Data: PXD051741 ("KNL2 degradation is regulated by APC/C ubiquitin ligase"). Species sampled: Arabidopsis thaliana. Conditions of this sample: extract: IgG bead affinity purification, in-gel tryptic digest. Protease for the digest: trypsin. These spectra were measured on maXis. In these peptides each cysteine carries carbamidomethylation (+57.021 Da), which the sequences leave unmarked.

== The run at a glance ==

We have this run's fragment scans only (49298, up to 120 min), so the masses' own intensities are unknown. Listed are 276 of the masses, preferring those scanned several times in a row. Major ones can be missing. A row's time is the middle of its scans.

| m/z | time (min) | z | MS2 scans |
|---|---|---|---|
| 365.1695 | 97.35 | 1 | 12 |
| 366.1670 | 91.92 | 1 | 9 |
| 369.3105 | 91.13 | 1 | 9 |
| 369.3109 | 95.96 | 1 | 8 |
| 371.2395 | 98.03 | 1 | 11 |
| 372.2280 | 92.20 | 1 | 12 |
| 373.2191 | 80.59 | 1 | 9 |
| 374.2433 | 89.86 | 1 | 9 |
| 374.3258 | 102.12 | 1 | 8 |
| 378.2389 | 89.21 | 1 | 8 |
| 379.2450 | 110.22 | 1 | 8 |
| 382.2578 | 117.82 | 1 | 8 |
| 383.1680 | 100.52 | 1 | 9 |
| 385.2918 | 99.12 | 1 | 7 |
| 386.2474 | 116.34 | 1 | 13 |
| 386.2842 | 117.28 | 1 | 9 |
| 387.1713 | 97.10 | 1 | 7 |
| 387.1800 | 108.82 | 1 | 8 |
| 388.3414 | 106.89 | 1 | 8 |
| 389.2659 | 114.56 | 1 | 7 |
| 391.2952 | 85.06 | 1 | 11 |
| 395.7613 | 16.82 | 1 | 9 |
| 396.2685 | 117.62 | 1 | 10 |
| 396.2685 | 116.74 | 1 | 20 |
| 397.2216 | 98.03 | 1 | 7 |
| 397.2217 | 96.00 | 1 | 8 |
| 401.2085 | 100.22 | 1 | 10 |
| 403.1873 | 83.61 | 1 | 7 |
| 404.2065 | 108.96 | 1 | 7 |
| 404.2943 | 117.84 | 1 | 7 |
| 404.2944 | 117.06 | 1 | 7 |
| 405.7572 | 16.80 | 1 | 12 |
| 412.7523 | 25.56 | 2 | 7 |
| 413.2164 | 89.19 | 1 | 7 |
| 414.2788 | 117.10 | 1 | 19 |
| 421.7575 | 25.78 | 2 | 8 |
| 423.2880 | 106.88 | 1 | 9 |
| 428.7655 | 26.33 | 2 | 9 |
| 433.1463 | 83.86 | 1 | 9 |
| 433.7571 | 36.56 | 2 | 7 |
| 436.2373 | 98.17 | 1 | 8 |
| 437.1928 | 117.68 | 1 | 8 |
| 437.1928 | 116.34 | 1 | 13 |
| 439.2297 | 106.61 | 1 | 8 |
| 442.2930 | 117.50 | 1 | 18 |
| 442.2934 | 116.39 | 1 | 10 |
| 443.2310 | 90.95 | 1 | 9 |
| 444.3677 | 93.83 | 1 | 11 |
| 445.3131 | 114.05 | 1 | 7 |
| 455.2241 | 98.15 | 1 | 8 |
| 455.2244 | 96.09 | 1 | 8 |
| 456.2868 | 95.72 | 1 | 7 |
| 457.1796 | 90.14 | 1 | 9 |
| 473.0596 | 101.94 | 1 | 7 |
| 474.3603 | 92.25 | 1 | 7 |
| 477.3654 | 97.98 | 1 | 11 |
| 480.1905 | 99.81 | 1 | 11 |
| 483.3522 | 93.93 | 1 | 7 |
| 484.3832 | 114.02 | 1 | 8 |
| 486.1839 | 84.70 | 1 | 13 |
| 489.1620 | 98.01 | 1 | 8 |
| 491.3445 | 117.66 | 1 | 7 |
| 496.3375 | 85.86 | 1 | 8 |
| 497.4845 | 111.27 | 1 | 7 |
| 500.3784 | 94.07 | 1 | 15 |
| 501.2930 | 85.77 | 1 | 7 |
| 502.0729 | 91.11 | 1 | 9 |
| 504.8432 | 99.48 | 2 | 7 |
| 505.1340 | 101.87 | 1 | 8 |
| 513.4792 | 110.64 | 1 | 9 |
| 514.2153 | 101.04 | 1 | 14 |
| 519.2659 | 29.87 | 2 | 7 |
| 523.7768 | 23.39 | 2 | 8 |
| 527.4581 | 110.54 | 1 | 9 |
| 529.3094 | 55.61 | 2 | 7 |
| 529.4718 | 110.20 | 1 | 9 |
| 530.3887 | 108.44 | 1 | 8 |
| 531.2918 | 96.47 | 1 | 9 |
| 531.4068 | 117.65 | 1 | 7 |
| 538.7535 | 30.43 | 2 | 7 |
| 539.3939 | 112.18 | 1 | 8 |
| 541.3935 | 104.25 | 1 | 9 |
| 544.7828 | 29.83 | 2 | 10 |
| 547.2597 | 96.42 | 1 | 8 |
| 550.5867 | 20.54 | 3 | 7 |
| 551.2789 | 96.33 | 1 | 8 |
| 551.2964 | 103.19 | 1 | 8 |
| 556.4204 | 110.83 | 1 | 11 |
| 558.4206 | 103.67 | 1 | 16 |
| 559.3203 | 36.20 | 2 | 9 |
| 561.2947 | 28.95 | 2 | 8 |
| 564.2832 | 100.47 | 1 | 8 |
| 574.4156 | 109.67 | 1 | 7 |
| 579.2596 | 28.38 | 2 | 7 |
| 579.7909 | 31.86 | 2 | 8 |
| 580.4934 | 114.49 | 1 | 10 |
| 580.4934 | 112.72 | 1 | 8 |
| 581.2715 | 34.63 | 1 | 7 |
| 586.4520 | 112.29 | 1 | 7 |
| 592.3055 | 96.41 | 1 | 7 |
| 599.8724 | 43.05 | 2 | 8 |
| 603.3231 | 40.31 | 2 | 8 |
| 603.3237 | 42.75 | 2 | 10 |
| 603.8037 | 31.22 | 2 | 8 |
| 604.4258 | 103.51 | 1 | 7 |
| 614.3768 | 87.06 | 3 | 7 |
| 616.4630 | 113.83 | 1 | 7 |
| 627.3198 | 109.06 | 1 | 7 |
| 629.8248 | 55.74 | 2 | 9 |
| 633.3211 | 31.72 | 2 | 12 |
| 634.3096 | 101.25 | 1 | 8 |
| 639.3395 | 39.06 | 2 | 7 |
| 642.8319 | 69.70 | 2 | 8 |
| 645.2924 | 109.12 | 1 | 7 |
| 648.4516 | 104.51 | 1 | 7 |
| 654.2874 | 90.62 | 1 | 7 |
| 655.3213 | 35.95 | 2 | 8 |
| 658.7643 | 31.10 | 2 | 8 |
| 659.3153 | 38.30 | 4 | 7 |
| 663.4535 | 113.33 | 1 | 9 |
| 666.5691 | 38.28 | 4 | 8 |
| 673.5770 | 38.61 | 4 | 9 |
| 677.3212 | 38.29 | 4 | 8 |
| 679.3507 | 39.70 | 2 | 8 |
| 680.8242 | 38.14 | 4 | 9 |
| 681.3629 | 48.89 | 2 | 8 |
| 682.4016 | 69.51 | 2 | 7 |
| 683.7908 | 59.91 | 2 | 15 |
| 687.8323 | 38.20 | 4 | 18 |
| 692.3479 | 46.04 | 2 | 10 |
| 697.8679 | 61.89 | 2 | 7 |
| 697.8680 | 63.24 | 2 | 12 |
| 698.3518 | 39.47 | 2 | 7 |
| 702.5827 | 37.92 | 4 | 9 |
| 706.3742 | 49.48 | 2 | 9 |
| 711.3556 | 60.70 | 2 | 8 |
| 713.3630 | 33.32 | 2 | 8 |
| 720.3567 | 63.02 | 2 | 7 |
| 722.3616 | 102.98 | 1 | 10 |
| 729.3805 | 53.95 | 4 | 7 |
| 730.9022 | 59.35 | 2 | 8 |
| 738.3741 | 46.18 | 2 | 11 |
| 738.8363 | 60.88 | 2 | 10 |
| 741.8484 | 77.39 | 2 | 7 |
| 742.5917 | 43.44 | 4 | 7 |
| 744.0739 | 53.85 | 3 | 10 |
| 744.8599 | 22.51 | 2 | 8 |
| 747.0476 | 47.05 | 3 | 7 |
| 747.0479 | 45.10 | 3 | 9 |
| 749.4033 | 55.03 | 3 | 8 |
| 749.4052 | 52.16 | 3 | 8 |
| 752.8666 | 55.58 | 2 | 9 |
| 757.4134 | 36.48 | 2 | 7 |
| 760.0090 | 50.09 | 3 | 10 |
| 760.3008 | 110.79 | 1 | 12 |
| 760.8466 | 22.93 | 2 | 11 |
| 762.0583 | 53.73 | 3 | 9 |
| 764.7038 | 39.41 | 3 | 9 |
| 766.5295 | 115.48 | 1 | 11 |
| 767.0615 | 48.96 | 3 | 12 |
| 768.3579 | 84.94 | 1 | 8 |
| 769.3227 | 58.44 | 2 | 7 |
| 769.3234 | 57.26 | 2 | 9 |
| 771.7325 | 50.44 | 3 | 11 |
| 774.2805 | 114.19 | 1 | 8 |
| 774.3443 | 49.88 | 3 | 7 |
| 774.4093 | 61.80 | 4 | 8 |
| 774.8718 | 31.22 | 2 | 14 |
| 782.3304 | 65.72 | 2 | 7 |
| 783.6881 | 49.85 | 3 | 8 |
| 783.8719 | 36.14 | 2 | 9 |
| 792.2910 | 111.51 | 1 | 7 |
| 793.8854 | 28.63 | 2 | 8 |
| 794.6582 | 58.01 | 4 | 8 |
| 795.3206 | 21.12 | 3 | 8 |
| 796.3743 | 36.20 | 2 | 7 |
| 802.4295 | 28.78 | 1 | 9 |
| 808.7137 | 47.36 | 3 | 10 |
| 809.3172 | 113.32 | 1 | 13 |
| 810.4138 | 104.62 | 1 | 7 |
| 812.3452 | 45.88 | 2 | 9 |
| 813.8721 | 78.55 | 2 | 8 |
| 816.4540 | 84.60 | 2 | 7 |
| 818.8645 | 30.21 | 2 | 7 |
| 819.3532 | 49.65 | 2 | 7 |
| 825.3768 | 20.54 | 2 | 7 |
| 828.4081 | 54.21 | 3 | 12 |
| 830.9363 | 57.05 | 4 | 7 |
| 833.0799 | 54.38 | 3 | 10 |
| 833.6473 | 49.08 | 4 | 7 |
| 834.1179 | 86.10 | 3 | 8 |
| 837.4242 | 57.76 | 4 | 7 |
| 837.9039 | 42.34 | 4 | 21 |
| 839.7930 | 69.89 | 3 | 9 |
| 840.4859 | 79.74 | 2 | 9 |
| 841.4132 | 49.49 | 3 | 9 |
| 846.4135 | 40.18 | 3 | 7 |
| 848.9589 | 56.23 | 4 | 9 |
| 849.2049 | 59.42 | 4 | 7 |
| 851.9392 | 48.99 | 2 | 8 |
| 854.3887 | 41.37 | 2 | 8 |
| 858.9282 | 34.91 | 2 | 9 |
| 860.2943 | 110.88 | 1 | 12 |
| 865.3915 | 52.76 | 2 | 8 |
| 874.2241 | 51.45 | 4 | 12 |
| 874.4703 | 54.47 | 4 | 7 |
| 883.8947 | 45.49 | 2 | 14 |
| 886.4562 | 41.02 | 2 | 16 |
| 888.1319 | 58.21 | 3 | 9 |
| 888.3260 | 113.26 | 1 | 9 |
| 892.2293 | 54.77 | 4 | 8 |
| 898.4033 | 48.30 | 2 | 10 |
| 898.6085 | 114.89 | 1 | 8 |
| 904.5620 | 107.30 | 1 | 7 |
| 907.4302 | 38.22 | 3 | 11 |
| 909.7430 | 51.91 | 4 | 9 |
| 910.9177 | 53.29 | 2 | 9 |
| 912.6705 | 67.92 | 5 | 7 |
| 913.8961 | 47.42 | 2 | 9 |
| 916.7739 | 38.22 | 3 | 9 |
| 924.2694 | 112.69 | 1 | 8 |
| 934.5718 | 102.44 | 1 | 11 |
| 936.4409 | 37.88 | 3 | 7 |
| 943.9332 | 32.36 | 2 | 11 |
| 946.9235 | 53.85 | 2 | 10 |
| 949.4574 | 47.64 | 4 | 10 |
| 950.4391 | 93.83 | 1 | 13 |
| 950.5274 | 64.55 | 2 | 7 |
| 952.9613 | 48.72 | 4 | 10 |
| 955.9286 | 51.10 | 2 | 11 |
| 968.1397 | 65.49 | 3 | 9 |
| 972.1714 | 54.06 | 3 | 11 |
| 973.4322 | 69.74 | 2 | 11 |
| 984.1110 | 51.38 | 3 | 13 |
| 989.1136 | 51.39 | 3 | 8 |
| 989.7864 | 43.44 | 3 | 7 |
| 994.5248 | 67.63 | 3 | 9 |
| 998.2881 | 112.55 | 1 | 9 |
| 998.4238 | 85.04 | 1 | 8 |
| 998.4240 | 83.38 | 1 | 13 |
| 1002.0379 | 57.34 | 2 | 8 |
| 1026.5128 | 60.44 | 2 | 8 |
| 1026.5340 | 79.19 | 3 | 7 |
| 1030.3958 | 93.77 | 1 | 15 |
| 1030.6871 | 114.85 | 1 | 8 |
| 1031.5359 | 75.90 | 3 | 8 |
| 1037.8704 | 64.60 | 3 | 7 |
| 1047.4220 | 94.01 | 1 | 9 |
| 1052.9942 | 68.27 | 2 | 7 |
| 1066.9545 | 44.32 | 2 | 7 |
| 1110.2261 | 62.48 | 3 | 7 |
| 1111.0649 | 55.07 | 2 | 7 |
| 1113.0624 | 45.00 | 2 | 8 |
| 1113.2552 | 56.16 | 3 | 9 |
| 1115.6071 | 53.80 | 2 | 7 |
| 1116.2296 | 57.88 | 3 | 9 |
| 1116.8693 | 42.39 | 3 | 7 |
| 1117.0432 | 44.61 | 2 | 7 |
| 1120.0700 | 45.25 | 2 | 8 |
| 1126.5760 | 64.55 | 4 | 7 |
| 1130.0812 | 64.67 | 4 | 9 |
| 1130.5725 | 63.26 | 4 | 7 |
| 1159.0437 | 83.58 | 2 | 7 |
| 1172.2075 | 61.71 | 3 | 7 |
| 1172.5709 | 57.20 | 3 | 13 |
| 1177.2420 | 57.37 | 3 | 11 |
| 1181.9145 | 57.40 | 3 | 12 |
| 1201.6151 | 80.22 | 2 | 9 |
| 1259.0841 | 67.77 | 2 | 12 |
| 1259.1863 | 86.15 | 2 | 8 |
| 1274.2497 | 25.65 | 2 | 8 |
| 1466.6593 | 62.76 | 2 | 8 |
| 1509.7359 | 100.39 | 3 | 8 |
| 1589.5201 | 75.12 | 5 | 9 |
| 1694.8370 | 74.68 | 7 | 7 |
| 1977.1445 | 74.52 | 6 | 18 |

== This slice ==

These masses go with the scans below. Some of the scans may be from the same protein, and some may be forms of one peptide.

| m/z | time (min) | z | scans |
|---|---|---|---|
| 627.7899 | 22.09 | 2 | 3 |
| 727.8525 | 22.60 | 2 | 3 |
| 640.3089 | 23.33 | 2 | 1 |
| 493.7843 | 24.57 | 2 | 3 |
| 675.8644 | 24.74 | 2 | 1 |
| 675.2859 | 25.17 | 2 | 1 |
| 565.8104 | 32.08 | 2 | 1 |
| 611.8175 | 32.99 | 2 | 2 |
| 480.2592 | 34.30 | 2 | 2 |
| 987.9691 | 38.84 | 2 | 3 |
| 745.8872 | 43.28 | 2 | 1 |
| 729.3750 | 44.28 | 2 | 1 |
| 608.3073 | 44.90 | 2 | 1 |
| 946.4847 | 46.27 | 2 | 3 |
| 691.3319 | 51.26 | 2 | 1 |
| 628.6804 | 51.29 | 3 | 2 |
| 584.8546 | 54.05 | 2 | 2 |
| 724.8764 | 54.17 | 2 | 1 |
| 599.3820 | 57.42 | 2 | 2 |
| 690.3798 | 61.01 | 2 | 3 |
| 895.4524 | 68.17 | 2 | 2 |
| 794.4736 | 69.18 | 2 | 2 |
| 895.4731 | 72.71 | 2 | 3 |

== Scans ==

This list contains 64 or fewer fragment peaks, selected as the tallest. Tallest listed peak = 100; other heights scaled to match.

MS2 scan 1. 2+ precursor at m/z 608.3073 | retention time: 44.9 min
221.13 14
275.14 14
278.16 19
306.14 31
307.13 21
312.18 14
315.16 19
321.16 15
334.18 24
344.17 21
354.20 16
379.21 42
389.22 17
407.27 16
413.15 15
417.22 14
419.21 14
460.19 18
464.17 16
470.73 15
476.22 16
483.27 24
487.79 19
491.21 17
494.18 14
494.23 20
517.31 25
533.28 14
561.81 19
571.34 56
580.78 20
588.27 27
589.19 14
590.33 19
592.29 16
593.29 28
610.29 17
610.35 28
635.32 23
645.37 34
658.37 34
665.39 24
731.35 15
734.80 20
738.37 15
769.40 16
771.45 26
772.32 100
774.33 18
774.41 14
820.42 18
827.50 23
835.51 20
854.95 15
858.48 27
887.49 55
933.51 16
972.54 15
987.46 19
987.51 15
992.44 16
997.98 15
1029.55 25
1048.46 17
Assignment: DAGNSLSPLWR, probability 90%
Peak identities: y4 at 571.34; y5 at 658.37; y6 at 771.45; y7 at 858.48; y9 at 1029.55; y2-NH3 at 344.17

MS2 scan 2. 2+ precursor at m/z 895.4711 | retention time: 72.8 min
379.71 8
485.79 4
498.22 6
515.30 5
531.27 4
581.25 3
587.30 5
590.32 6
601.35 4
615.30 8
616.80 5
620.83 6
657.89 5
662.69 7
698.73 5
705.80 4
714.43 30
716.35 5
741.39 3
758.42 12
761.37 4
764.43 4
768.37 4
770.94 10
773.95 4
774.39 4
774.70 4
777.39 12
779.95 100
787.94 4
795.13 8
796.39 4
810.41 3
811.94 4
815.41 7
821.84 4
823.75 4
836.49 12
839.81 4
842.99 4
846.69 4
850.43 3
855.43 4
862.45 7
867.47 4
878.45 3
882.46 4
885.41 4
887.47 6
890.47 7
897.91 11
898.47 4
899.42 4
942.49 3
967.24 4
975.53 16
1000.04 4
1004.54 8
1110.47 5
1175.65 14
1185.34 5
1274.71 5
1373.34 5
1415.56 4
Assignment: GLETDVTVLDEILSSAK, probability 90%
Peak identities: y8 at 862.45; y9 at 975.53; y11 at 1175.65; y12 at 1274.71; y15²⁺ at 810.41; b6 at 615.30; b7 at 716.35; b8 at 815.41; y6-NH3 at 601.35; b5-H2O at 498.22; a6 at 587.30

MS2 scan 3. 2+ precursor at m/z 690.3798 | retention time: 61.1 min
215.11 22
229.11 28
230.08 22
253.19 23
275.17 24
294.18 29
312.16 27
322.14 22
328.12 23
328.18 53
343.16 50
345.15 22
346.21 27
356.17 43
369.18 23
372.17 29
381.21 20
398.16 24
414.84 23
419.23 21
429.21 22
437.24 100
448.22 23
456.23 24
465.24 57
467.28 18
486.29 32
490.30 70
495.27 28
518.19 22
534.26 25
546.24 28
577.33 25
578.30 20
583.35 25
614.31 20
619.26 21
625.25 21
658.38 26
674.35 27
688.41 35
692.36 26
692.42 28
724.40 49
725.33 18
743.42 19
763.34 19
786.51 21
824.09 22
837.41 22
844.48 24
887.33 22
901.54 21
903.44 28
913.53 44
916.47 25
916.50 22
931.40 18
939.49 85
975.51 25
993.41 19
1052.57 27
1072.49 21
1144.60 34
Assignment: DVLLSQFSPVFK, probability 99%
Peak identities: y2 at 294.18; y4 at 490.30; y5 at 577.33; y6 at 724.40; y8 at 939.49; y9 at 1052.57; b3 at 328.18

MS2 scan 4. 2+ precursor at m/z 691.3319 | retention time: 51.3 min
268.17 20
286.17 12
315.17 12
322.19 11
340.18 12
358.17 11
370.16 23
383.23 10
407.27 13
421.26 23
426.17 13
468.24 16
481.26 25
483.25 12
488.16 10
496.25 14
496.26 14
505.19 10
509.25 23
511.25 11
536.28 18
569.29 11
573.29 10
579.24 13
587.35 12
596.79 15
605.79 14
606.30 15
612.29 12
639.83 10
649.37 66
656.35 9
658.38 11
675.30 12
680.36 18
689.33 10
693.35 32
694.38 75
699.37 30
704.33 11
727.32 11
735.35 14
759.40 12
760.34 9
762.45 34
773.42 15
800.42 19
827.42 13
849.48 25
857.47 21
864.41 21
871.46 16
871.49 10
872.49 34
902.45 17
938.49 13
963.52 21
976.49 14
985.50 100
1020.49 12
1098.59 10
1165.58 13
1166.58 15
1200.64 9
Assignment: TDSDNSLIDVFR, probability 99%
Peak identities: y2 at 322.19; y3 at 421.26; y4 at 536.28; y5 at 649.37; y6 at 762.45; y7 at 849.48; y8 at 963.52; y10 at 1165.58; y10+i at 1166.58

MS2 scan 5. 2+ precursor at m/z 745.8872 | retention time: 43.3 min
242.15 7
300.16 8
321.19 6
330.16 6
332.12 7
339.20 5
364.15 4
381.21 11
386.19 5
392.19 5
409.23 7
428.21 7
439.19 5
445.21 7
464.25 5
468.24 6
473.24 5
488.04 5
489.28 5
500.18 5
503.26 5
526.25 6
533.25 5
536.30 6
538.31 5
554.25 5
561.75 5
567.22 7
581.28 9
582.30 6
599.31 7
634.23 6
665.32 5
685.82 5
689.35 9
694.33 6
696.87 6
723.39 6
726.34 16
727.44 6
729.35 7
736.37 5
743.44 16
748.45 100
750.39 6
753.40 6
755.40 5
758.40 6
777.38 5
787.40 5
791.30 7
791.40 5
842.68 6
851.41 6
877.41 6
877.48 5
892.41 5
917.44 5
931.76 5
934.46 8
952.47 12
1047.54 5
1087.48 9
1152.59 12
Assignment: LPQSITGEEFLEK, probability 90%
Peak identities: y4 at 536.30; y7 at 851.41; y8 at 952.47; y10 at 1152.59; y12²⁺ at 689.35; b3 at 339.20; y6-NH3 at 777.38; y8-H2O at 934.46; y9-H2O at 1047.54; b3-H2O at 321.19

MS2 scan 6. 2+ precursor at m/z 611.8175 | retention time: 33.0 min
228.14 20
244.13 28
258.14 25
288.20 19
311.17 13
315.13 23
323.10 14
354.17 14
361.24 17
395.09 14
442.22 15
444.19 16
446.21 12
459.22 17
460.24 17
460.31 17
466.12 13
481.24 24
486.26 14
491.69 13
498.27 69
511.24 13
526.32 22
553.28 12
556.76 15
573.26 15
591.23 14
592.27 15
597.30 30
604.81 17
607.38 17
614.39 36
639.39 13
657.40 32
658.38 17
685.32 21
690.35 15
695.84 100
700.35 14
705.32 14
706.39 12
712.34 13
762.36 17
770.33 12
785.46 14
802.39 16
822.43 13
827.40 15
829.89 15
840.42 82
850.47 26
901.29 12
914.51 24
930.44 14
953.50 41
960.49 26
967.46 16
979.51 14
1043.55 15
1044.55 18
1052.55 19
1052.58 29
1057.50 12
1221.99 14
Assignment: TAAENEFVTLK, probability 90%
Peak identities: y3 at 361.24; y4 at 460.31; y5 at 607.38; y7 at 850.47; y8 at 979.51; b3 at 244.13

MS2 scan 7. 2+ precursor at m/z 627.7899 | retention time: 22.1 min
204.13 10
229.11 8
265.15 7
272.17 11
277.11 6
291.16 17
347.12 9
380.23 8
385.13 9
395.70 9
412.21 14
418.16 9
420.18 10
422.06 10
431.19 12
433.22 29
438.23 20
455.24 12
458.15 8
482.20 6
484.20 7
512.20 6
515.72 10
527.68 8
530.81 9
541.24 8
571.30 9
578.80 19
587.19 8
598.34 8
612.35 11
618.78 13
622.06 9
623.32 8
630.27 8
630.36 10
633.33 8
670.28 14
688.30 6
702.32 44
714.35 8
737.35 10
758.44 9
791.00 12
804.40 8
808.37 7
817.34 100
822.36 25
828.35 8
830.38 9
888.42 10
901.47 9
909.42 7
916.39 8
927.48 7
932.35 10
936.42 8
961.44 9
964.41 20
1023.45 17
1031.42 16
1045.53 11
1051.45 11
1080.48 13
Assignment: FERPGDDFSGK, probability 99%
Peak identities: y2 at 204.13; y3 at 291.16; y4 at 438.23; y8 at 822.36; b2 at 277.11; b3 at 433.22; b6 at 702.32; b7 at 817.34; b8 at 964.41; b9 at 1051.45; y9-NH3 at 961.44; a8 at 936.42; a9 at 1023.45; precursor-H2O²⁺ at 618.78; PGDD internal at 385.13

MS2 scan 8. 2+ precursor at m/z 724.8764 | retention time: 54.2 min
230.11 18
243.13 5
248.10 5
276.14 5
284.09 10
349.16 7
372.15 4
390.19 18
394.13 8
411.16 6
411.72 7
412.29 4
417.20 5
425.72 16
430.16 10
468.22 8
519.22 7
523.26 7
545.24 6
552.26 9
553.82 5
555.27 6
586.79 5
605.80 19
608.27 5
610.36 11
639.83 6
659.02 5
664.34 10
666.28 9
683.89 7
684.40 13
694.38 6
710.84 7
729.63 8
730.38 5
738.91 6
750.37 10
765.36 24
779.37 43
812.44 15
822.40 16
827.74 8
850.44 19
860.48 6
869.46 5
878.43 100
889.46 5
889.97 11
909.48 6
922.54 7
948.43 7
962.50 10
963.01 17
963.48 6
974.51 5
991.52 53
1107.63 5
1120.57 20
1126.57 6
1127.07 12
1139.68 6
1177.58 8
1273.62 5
Assignment: IQSELLM[Oxidation]TPCLK, probability 90%
Peak identities: y6 at 765.36; y7 at 878.43; y8 at 991.52; y9 at 1120.57; b6 at 684.40; y8-NH3 at 974.51

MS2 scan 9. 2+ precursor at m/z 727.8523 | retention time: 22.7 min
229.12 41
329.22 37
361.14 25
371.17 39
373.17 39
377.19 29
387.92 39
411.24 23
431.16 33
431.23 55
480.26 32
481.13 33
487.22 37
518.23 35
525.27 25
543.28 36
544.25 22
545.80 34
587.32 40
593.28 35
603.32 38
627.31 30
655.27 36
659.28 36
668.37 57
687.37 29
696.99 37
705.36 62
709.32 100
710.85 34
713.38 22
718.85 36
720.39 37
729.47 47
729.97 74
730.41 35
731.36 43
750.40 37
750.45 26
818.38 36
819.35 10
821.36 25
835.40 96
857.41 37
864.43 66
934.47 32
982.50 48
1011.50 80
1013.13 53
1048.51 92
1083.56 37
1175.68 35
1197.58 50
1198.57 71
Assignment: EKDAFNYGVQQR, probability 99%
Peak identities: y3 at 431.23; y5 at 587.32; y7 at 864.43; y8 at 1011.50; y10 at 1197.58; b3 at 373.17; precursor-H2O²⁺ at 718.85

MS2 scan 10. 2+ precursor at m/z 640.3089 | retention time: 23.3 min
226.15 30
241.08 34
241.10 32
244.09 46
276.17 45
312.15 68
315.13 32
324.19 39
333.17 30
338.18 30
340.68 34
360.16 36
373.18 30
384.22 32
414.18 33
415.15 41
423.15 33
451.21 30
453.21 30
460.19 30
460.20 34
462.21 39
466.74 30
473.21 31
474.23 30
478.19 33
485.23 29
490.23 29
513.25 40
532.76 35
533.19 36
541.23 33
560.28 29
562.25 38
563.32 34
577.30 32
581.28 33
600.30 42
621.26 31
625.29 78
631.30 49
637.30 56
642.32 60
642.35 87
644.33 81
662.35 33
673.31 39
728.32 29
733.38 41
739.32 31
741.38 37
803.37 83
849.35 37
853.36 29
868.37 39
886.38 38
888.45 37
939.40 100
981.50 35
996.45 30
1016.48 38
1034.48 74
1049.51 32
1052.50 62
Assignment: QVLAENYEEGK, probability 99%
Peak identities: y3 at 333.17; y4 at 462.21; y5 at 625.29; y6 at 739.32; y7 at 868.37; y8 at 939.40; y9 at 1052.50; y9-H2O at 1034.48; b3-NH3 at 324.19; precursor-H2O²⁺ at 631.30; AEN internal at 315.13; AENY internal at 478.19

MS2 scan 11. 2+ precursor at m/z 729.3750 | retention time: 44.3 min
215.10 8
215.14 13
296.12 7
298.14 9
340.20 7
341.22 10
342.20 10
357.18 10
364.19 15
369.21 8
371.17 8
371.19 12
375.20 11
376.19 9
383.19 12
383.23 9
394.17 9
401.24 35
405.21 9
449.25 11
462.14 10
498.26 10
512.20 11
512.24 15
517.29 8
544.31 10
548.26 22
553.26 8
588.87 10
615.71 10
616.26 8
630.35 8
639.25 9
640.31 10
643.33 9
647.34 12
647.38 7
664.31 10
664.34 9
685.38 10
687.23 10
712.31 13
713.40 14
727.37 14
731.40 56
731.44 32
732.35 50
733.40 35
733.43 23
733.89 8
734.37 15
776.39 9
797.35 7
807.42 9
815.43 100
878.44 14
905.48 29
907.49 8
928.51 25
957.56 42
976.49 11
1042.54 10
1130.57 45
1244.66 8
Assignment: DVISDLPAVANSEK, probability 90%
Peak identities: y5 at 548.26; y6 at 647.34; y8 at 815.43; y9 at 928.51; y11 at 1130.57; b2 at 215.10; b6 at 643.33; b5-H2O at 512.24

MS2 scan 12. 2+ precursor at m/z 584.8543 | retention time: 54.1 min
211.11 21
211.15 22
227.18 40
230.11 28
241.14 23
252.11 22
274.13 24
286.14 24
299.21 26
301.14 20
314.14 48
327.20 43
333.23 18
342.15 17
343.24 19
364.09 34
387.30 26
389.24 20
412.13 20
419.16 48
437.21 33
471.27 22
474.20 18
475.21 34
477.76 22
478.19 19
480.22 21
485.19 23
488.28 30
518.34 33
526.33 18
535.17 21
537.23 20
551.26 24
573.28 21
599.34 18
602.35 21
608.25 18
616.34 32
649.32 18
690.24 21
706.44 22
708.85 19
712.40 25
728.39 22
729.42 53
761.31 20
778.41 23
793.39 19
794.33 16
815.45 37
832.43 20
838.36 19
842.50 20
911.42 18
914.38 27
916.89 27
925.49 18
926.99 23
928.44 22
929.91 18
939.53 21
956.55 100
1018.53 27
Assignment: VINLLQAIER, probability 99%
Peak identities: y4 at 488.28; y5 at 616.34; y6 at 729.42; y7 at 842.50; y8 at 956.55; b3 at 327.20; y6-NH3 at 712.40; y8-NH3 at 939.53; a3 at 299.21

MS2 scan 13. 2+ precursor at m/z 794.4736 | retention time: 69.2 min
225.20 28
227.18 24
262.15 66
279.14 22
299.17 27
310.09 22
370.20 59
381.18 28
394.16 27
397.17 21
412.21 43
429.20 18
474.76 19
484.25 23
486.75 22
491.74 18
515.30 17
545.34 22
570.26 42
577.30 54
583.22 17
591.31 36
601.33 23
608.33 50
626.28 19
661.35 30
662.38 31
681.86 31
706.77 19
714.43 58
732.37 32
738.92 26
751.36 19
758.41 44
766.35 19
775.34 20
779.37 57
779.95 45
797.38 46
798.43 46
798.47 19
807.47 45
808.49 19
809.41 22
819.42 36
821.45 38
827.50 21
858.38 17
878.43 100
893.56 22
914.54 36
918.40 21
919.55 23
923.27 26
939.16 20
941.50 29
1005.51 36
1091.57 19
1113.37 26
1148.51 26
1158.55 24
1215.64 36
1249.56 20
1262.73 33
Assignment: LVLVDQLYVLSGLR, probability 60% / something else, probability 40%
Peak identities: y5 at 545.34; y7 at 807.47; y11 at 1262.73

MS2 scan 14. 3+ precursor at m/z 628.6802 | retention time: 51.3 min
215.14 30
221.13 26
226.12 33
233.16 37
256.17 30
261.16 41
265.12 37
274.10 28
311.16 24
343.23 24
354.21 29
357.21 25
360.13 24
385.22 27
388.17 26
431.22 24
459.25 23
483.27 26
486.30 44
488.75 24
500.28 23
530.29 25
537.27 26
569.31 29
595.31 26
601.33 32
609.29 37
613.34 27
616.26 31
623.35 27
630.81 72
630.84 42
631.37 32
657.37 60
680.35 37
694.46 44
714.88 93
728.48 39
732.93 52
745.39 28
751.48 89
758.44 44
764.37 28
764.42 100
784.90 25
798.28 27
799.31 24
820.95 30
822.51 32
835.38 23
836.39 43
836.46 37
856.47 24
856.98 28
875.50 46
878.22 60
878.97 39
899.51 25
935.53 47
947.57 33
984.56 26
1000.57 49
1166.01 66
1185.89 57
Assignment: ATAIVDELENTIKPIEK, probability 90%
Peak identities: y4 at 486.30; y11²⁺ at 657.37; y12²⁺ at 714.88; y13²⁺ at 764.42; y14²⁺ at 820.95; y15²⁺ at 856.47; b4 at 357.21; b3-H2O at 226.12; y15²⁺+i at 856.98

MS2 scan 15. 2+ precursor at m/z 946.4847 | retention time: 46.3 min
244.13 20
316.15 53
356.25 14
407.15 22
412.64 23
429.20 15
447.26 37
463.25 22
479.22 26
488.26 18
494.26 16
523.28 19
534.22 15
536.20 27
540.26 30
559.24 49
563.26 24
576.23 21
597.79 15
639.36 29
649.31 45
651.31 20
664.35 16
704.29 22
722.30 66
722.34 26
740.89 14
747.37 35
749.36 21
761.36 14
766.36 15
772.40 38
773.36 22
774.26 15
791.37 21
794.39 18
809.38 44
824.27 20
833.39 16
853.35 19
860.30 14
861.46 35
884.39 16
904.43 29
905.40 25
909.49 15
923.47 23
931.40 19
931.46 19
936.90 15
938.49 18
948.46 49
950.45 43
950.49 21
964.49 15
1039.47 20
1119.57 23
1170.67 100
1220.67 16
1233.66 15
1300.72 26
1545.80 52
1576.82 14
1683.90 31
Assignment: SVEYNEPVLLVGETGTGK, probability 90%
Peak identities: y5 at 463.25; y7 at 649.31; y9 at 861.46; y12 at 1170.67; y15 at 1576.82; b3 at 316.15; b4 at 479.22; b6 at 722.30; b5-NH3 at 576.23; b6-H2O at 704.29; EYN internal at 407.15; EYNE internal at 536.20

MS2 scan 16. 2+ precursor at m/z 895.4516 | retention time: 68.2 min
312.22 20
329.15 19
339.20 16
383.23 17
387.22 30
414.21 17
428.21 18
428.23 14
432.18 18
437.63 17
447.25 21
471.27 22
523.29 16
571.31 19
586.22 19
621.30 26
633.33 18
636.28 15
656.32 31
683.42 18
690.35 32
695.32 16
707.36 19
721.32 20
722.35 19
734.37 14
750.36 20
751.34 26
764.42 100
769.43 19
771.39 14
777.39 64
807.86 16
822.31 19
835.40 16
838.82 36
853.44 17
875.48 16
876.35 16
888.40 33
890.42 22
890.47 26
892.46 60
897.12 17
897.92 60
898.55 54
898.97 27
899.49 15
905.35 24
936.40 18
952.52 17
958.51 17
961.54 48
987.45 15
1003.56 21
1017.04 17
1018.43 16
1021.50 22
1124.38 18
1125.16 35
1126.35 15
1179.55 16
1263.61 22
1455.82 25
Assignment: IDGIQELEAVTSEMVR, probability 90%
Peak identities: y5 at 621.30; y6 at 722.35; y8 at 892.46; y9 at 1021.50; y11 at 1263.61; b6 at 656.32; y3-H2O at 387.22

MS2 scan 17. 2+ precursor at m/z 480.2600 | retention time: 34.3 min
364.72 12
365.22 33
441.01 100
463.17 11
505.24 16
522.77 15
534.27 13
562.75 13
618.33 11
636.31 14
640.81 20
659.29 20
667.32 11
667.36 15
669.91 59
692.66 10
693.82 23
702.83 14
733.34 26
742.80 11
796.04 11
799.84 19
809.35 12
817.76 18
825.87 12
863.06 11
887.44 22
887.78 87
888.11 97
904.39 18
Assignment: LLDLESNR, probability 90%
Peak identities: y4 at 505.24; y5 at 618.33; y6 at 733.34

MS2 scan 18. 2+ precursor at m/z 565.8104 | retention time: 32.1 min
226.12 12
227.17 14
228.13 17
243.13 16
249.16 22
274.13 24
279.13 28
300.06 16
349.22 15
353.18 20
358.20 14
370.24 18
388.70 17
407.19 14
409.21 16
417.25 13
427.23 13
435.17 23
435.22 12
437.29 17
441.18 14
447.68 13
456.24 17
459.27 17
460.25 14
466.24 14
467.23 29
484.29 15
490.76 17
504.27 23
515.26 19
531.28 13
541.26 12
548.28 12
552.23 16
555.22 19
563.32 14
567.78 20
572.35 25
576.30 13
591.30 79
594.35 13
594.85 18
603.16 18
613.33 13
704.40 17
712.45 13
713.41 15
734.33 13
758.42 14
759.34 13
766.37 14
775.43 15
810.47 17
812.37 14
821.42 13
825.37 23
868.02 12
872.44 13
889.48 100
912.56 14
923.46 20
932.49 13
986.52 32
Assignment: LQNALSSLER, probability 99%
Peak identities: y3 at 417.25; y4 at 504.27; y5 at 591.30; y6 at 704.40; y7 at 775.43; y8 at 889.48; b4 at 427.23; y7-NH3 at 758.42; y8-NH3 at 872.44

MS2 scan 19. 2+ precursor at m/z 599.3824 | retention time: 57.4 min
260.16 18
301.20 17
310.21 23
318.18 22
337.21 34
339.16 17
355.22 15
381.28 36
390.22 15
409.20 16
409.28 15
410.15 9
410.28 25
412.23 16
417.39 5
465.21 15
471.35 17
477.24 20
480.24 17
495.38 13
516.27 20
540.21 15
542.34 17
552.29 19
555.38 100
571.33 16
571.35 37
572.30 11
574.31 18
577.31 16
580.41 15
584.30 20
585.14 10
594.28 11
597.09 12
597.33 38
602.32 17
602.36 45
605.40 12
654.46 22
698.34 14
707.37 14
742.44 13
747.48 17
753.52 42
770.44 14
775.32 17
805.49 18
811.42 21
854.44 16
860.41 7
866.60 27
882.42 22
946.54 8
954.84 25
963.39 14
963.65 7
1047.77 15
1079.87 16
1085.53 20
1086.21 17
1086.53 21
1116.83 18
Assignment: SFPLVVPVIVK, probability 99%
Peak identities: y5 at 555.38; y6 at 654.46; y7 at 753.52; y8 at 866.60; y9 at 963.65

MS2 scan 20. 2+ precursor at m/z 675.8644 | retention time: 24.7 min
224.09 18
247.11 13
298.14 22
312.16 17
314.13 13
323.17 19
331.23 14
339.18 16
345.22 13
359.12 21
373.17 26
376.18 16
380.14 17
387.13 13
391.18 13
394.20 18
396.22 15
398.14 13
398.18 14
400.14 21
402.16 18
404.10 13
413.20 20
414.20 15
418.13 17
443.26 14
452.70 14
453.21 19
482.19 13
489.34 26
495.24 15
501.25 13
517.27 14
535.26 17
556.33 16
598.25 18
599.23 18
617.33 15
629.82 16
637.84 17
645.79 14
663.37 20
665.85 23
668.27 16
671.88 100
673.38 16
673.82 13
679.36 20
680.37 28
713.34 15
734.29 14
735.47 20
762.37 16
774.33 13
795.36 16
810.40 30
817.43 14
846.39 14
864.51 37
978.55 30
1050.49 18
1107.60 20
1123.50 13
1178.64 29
Against scan 6, this peptide measures about 128.09 Da heavier. Shifted by that mass: that scan's y3 to 489.34 (y4 here), y5 to 735.47 (y6 here), y7 to 978.55 (y8 here), y8 to 1107.60 (y9 here).
Assignment: TAAENEFVTLKK, probability 99%
Peak identities: y4 at 489.34; y6 at 735.47; y7 at 864.51; y8 at 978.55; y9 at 1107.60; y10 at 1178.64; b4 at 373.17; b6-H2O at 598.25; b6-NH3 at 599.23

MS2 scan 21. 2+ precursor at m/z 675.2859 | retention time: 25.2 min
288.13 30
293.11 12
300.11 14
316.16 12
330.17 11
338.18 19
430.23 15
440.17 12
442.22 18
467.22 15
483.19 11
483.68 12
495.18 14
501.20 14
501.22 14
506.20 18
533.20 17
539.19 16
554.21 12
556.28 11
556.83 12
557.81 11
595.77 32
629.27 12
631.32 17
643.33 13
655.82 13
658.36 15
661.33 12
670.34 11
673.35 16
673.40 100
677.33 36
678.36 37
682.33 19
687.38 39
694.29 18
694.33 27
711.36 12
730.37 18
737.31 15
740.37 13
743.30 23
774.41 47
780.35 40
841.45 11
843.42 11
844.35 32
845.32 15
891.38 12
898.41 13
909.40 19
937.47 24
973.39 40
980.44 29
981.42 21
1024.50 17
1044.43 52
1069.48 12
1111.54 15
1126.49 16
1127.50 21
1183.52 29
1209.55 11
Assignment: ASFAETM[Oxidation]EYER, probability 90%
Peak identities: y3 at 467.22; y5 at 743.30; y6 at 844.35; y7 at 973.39; y8 at 1044.43; y6-CH4SO at 780.35; y7-CH4SO at 909.40; y9-CH4SO at 1127.50; b3-H2O at 288.13

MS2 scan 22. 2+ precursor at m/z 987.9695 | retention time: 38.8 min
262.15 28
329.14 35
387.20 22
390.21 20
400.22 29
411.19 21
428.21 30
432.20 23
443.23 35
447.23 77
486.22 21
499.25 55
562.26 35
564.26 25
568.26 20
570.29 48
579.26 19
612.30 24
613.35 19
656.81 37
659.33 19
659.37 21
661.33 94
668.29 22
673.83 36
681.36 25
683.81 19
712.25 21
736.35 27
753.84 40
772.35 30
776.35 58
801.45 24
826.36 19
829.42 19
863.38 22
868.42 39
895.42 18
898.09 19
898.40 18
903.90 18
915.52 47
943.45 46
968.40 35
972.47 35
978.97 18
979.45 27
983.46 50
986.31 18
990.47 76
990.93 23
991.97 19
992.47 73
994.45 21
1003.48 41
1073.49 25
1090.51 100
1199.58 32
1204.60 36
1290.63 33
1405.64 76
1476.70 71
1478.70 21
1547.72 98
Assignment: AQEVAADSLSNLDVDGQSR, probability 99%
Peak identities: y2 at 262.15; y3 at 390.21; y4 at 447.23; y5 at 562.26; y6 at 661.33; y7 at 776.35; y9 at 1003.48; y10 at 1090.51; y12 at 1290.63; y13 at 1405.64; y14 at 1476.70; y15 at 1547.72; b3 at 329.14; b4 at 428.21; b5 at 499.25; b6 at 570.29; b8 at 772.35; b10 at 972.47; b12 at 1199.58; y10-NH3 at 1073.49; y18-H2O²⁺ at 943.45; b4-NH3 at 411.19; b7-NH3 at 668.29; a4 at 400.22; precursor-H2O²⁺ at 978.97; precursor-NH3²⁺ at 979.45

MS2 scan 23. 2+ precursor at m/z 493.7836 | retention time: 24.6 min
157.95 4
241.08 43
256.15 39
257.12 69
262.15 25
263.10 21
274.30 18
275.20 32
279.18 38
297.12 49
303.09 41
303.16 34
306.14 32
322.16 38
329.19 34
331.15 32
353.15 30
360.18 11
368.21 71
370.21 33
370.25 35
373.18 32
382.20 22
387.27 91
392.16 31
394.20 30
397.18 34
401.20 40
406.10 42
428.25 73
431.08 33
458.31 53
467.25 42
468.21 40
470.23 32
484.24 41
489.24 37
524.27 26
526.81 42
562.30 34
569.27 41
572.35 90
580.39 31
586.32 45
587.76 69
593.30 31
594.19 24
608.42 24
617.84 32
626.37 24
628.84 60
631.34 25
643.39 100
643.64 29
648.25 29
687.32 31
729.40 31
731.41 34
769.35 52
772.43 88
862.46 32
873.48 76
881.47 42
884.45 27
Assignment: LTEANALVR, probability 98%
Peak identities: y3 at 387.27; y4 at 458.31; y5 at 572.35; y6 at 643.39; y7 at 772.43; y8 at 873.48; y6-NH3 at 626.37; ANA internal at 257.12; ANAL internal at 370.21

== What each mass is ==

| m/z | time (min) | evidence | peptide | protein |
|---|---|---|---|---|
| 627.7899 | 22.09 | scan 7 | FERPGDDFSGK | hypothetical protein (A0A7G2F6T4) |
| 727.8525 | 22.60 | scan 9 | EKDAFNYGVQQR | hypothetical protein (A0A7G2F6T4) |
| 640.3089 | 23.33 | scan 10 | QVLAENYEEGK | SMC6B |
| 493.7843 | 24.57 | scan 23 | LTEANALVR | CRWN1 |
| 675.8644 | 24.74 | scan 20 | TAAENEFVTLKK | KRT6A of Homo sapiens (or a close relative), a contaminant |
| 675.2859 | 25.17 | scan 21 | ASFAETM[Oxidation]EYER | CRWN1 |
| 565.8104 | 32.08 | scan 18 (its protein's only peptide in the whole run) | LQNALSSLER | UPL3 (rests on one peptide) |
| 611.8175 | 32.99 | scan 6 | TAAENEFVTLK | KRT6A of Homo sapiens (or a close relative), a contaminant |
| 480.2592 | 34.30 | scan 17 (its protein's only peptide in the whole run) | LLDLESNR | hypothetical protein (A0A7G2E4I5) (rests on one peptide) |
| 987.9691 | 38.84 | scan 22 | AQEVAADSLSNLDVDGQSR | CRWN1 |
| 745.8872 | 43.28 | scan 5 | LPQSITGEEFLEK | L-arabinokinase (A0A654FI53) |
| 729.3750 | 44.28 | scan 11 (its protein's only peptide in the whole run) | DVISDLPAVANSEK | CMT3 (rests on one peptide) |
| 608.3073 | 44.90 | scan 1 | DAGNSLSPLWR | MDN1 |
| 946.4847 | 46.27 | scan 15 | SVEYNEPVLLVGETGTGK | MDN1 |
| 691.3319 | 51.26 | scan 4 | TDSDNSLIDVFR | hypothetical protein (A0A7G2F6T4) |
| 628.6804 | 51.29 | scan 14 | ATAIVDELENTIKPIEK | SMC6B |
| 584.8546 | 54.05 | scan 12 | VINLLQAIER | SMC6B |
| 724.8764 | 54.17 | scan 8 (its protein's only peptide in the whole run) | IQSELLM[Oxidation]TPCLK | hypothetical protein (A0A654FNH1) (rests on one peptide) |
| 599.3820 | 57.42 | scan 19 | SFPLVVPVIVK | TFCD |
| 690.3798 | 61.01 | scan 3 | DVLLSQFSPVFK | MDN1 |
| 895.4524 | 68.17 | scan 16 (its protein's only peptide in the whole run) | IDGIQELEAVTSEMVR | PHYA (rests on one peptide) |
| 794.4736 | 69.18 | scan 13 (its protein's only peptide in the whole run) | LVLVDQLYVLSGLR (uncertain) | Uncharacterized protein (A0A654F7D2), if the peptide is right (rests on one peptide) |
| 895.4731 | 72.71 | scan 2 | GLETDVTVLDEILSSAK | SKI2 |

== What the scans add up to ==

- Scans 1, 3 and 15: 3 peptides of Midasin (MDN1, A0A1P8AUY4). These scans cover residues 483-493, 663-680 and 4364-4375 of its 5400 residues.
- Scans 4, 7 and 9: 3 peptides of hypothetical protein (AT9943_LOCUS18664, A0A7G2F6T4). These scans cover residues 236-246, 518-529 and 845-856 of its 966 residues.
- Scans 6 and 20: 2 peptides of Keratin, type II cytoskeletal 6A (KRT6A, P02538, Homo sapiens), a common contaminant. These scans cover residues 261-272 of its 564 residues.
- Scans 10, 12 and 14: 3 peptides of Structural maintenance of chromosomes protein 6B (SMC6B, Q9FII7). These scans cover residues 205-221, 457-466 and 580-590 of its 1057 residues.
- Scans 21, 22 and 23: 3 peptides of Protein CROWDED NUCLEI 1 (CRWN1, F4HRT5). These scans cover residues 155-163, 583-593 and 876-894 of its 1132 residues.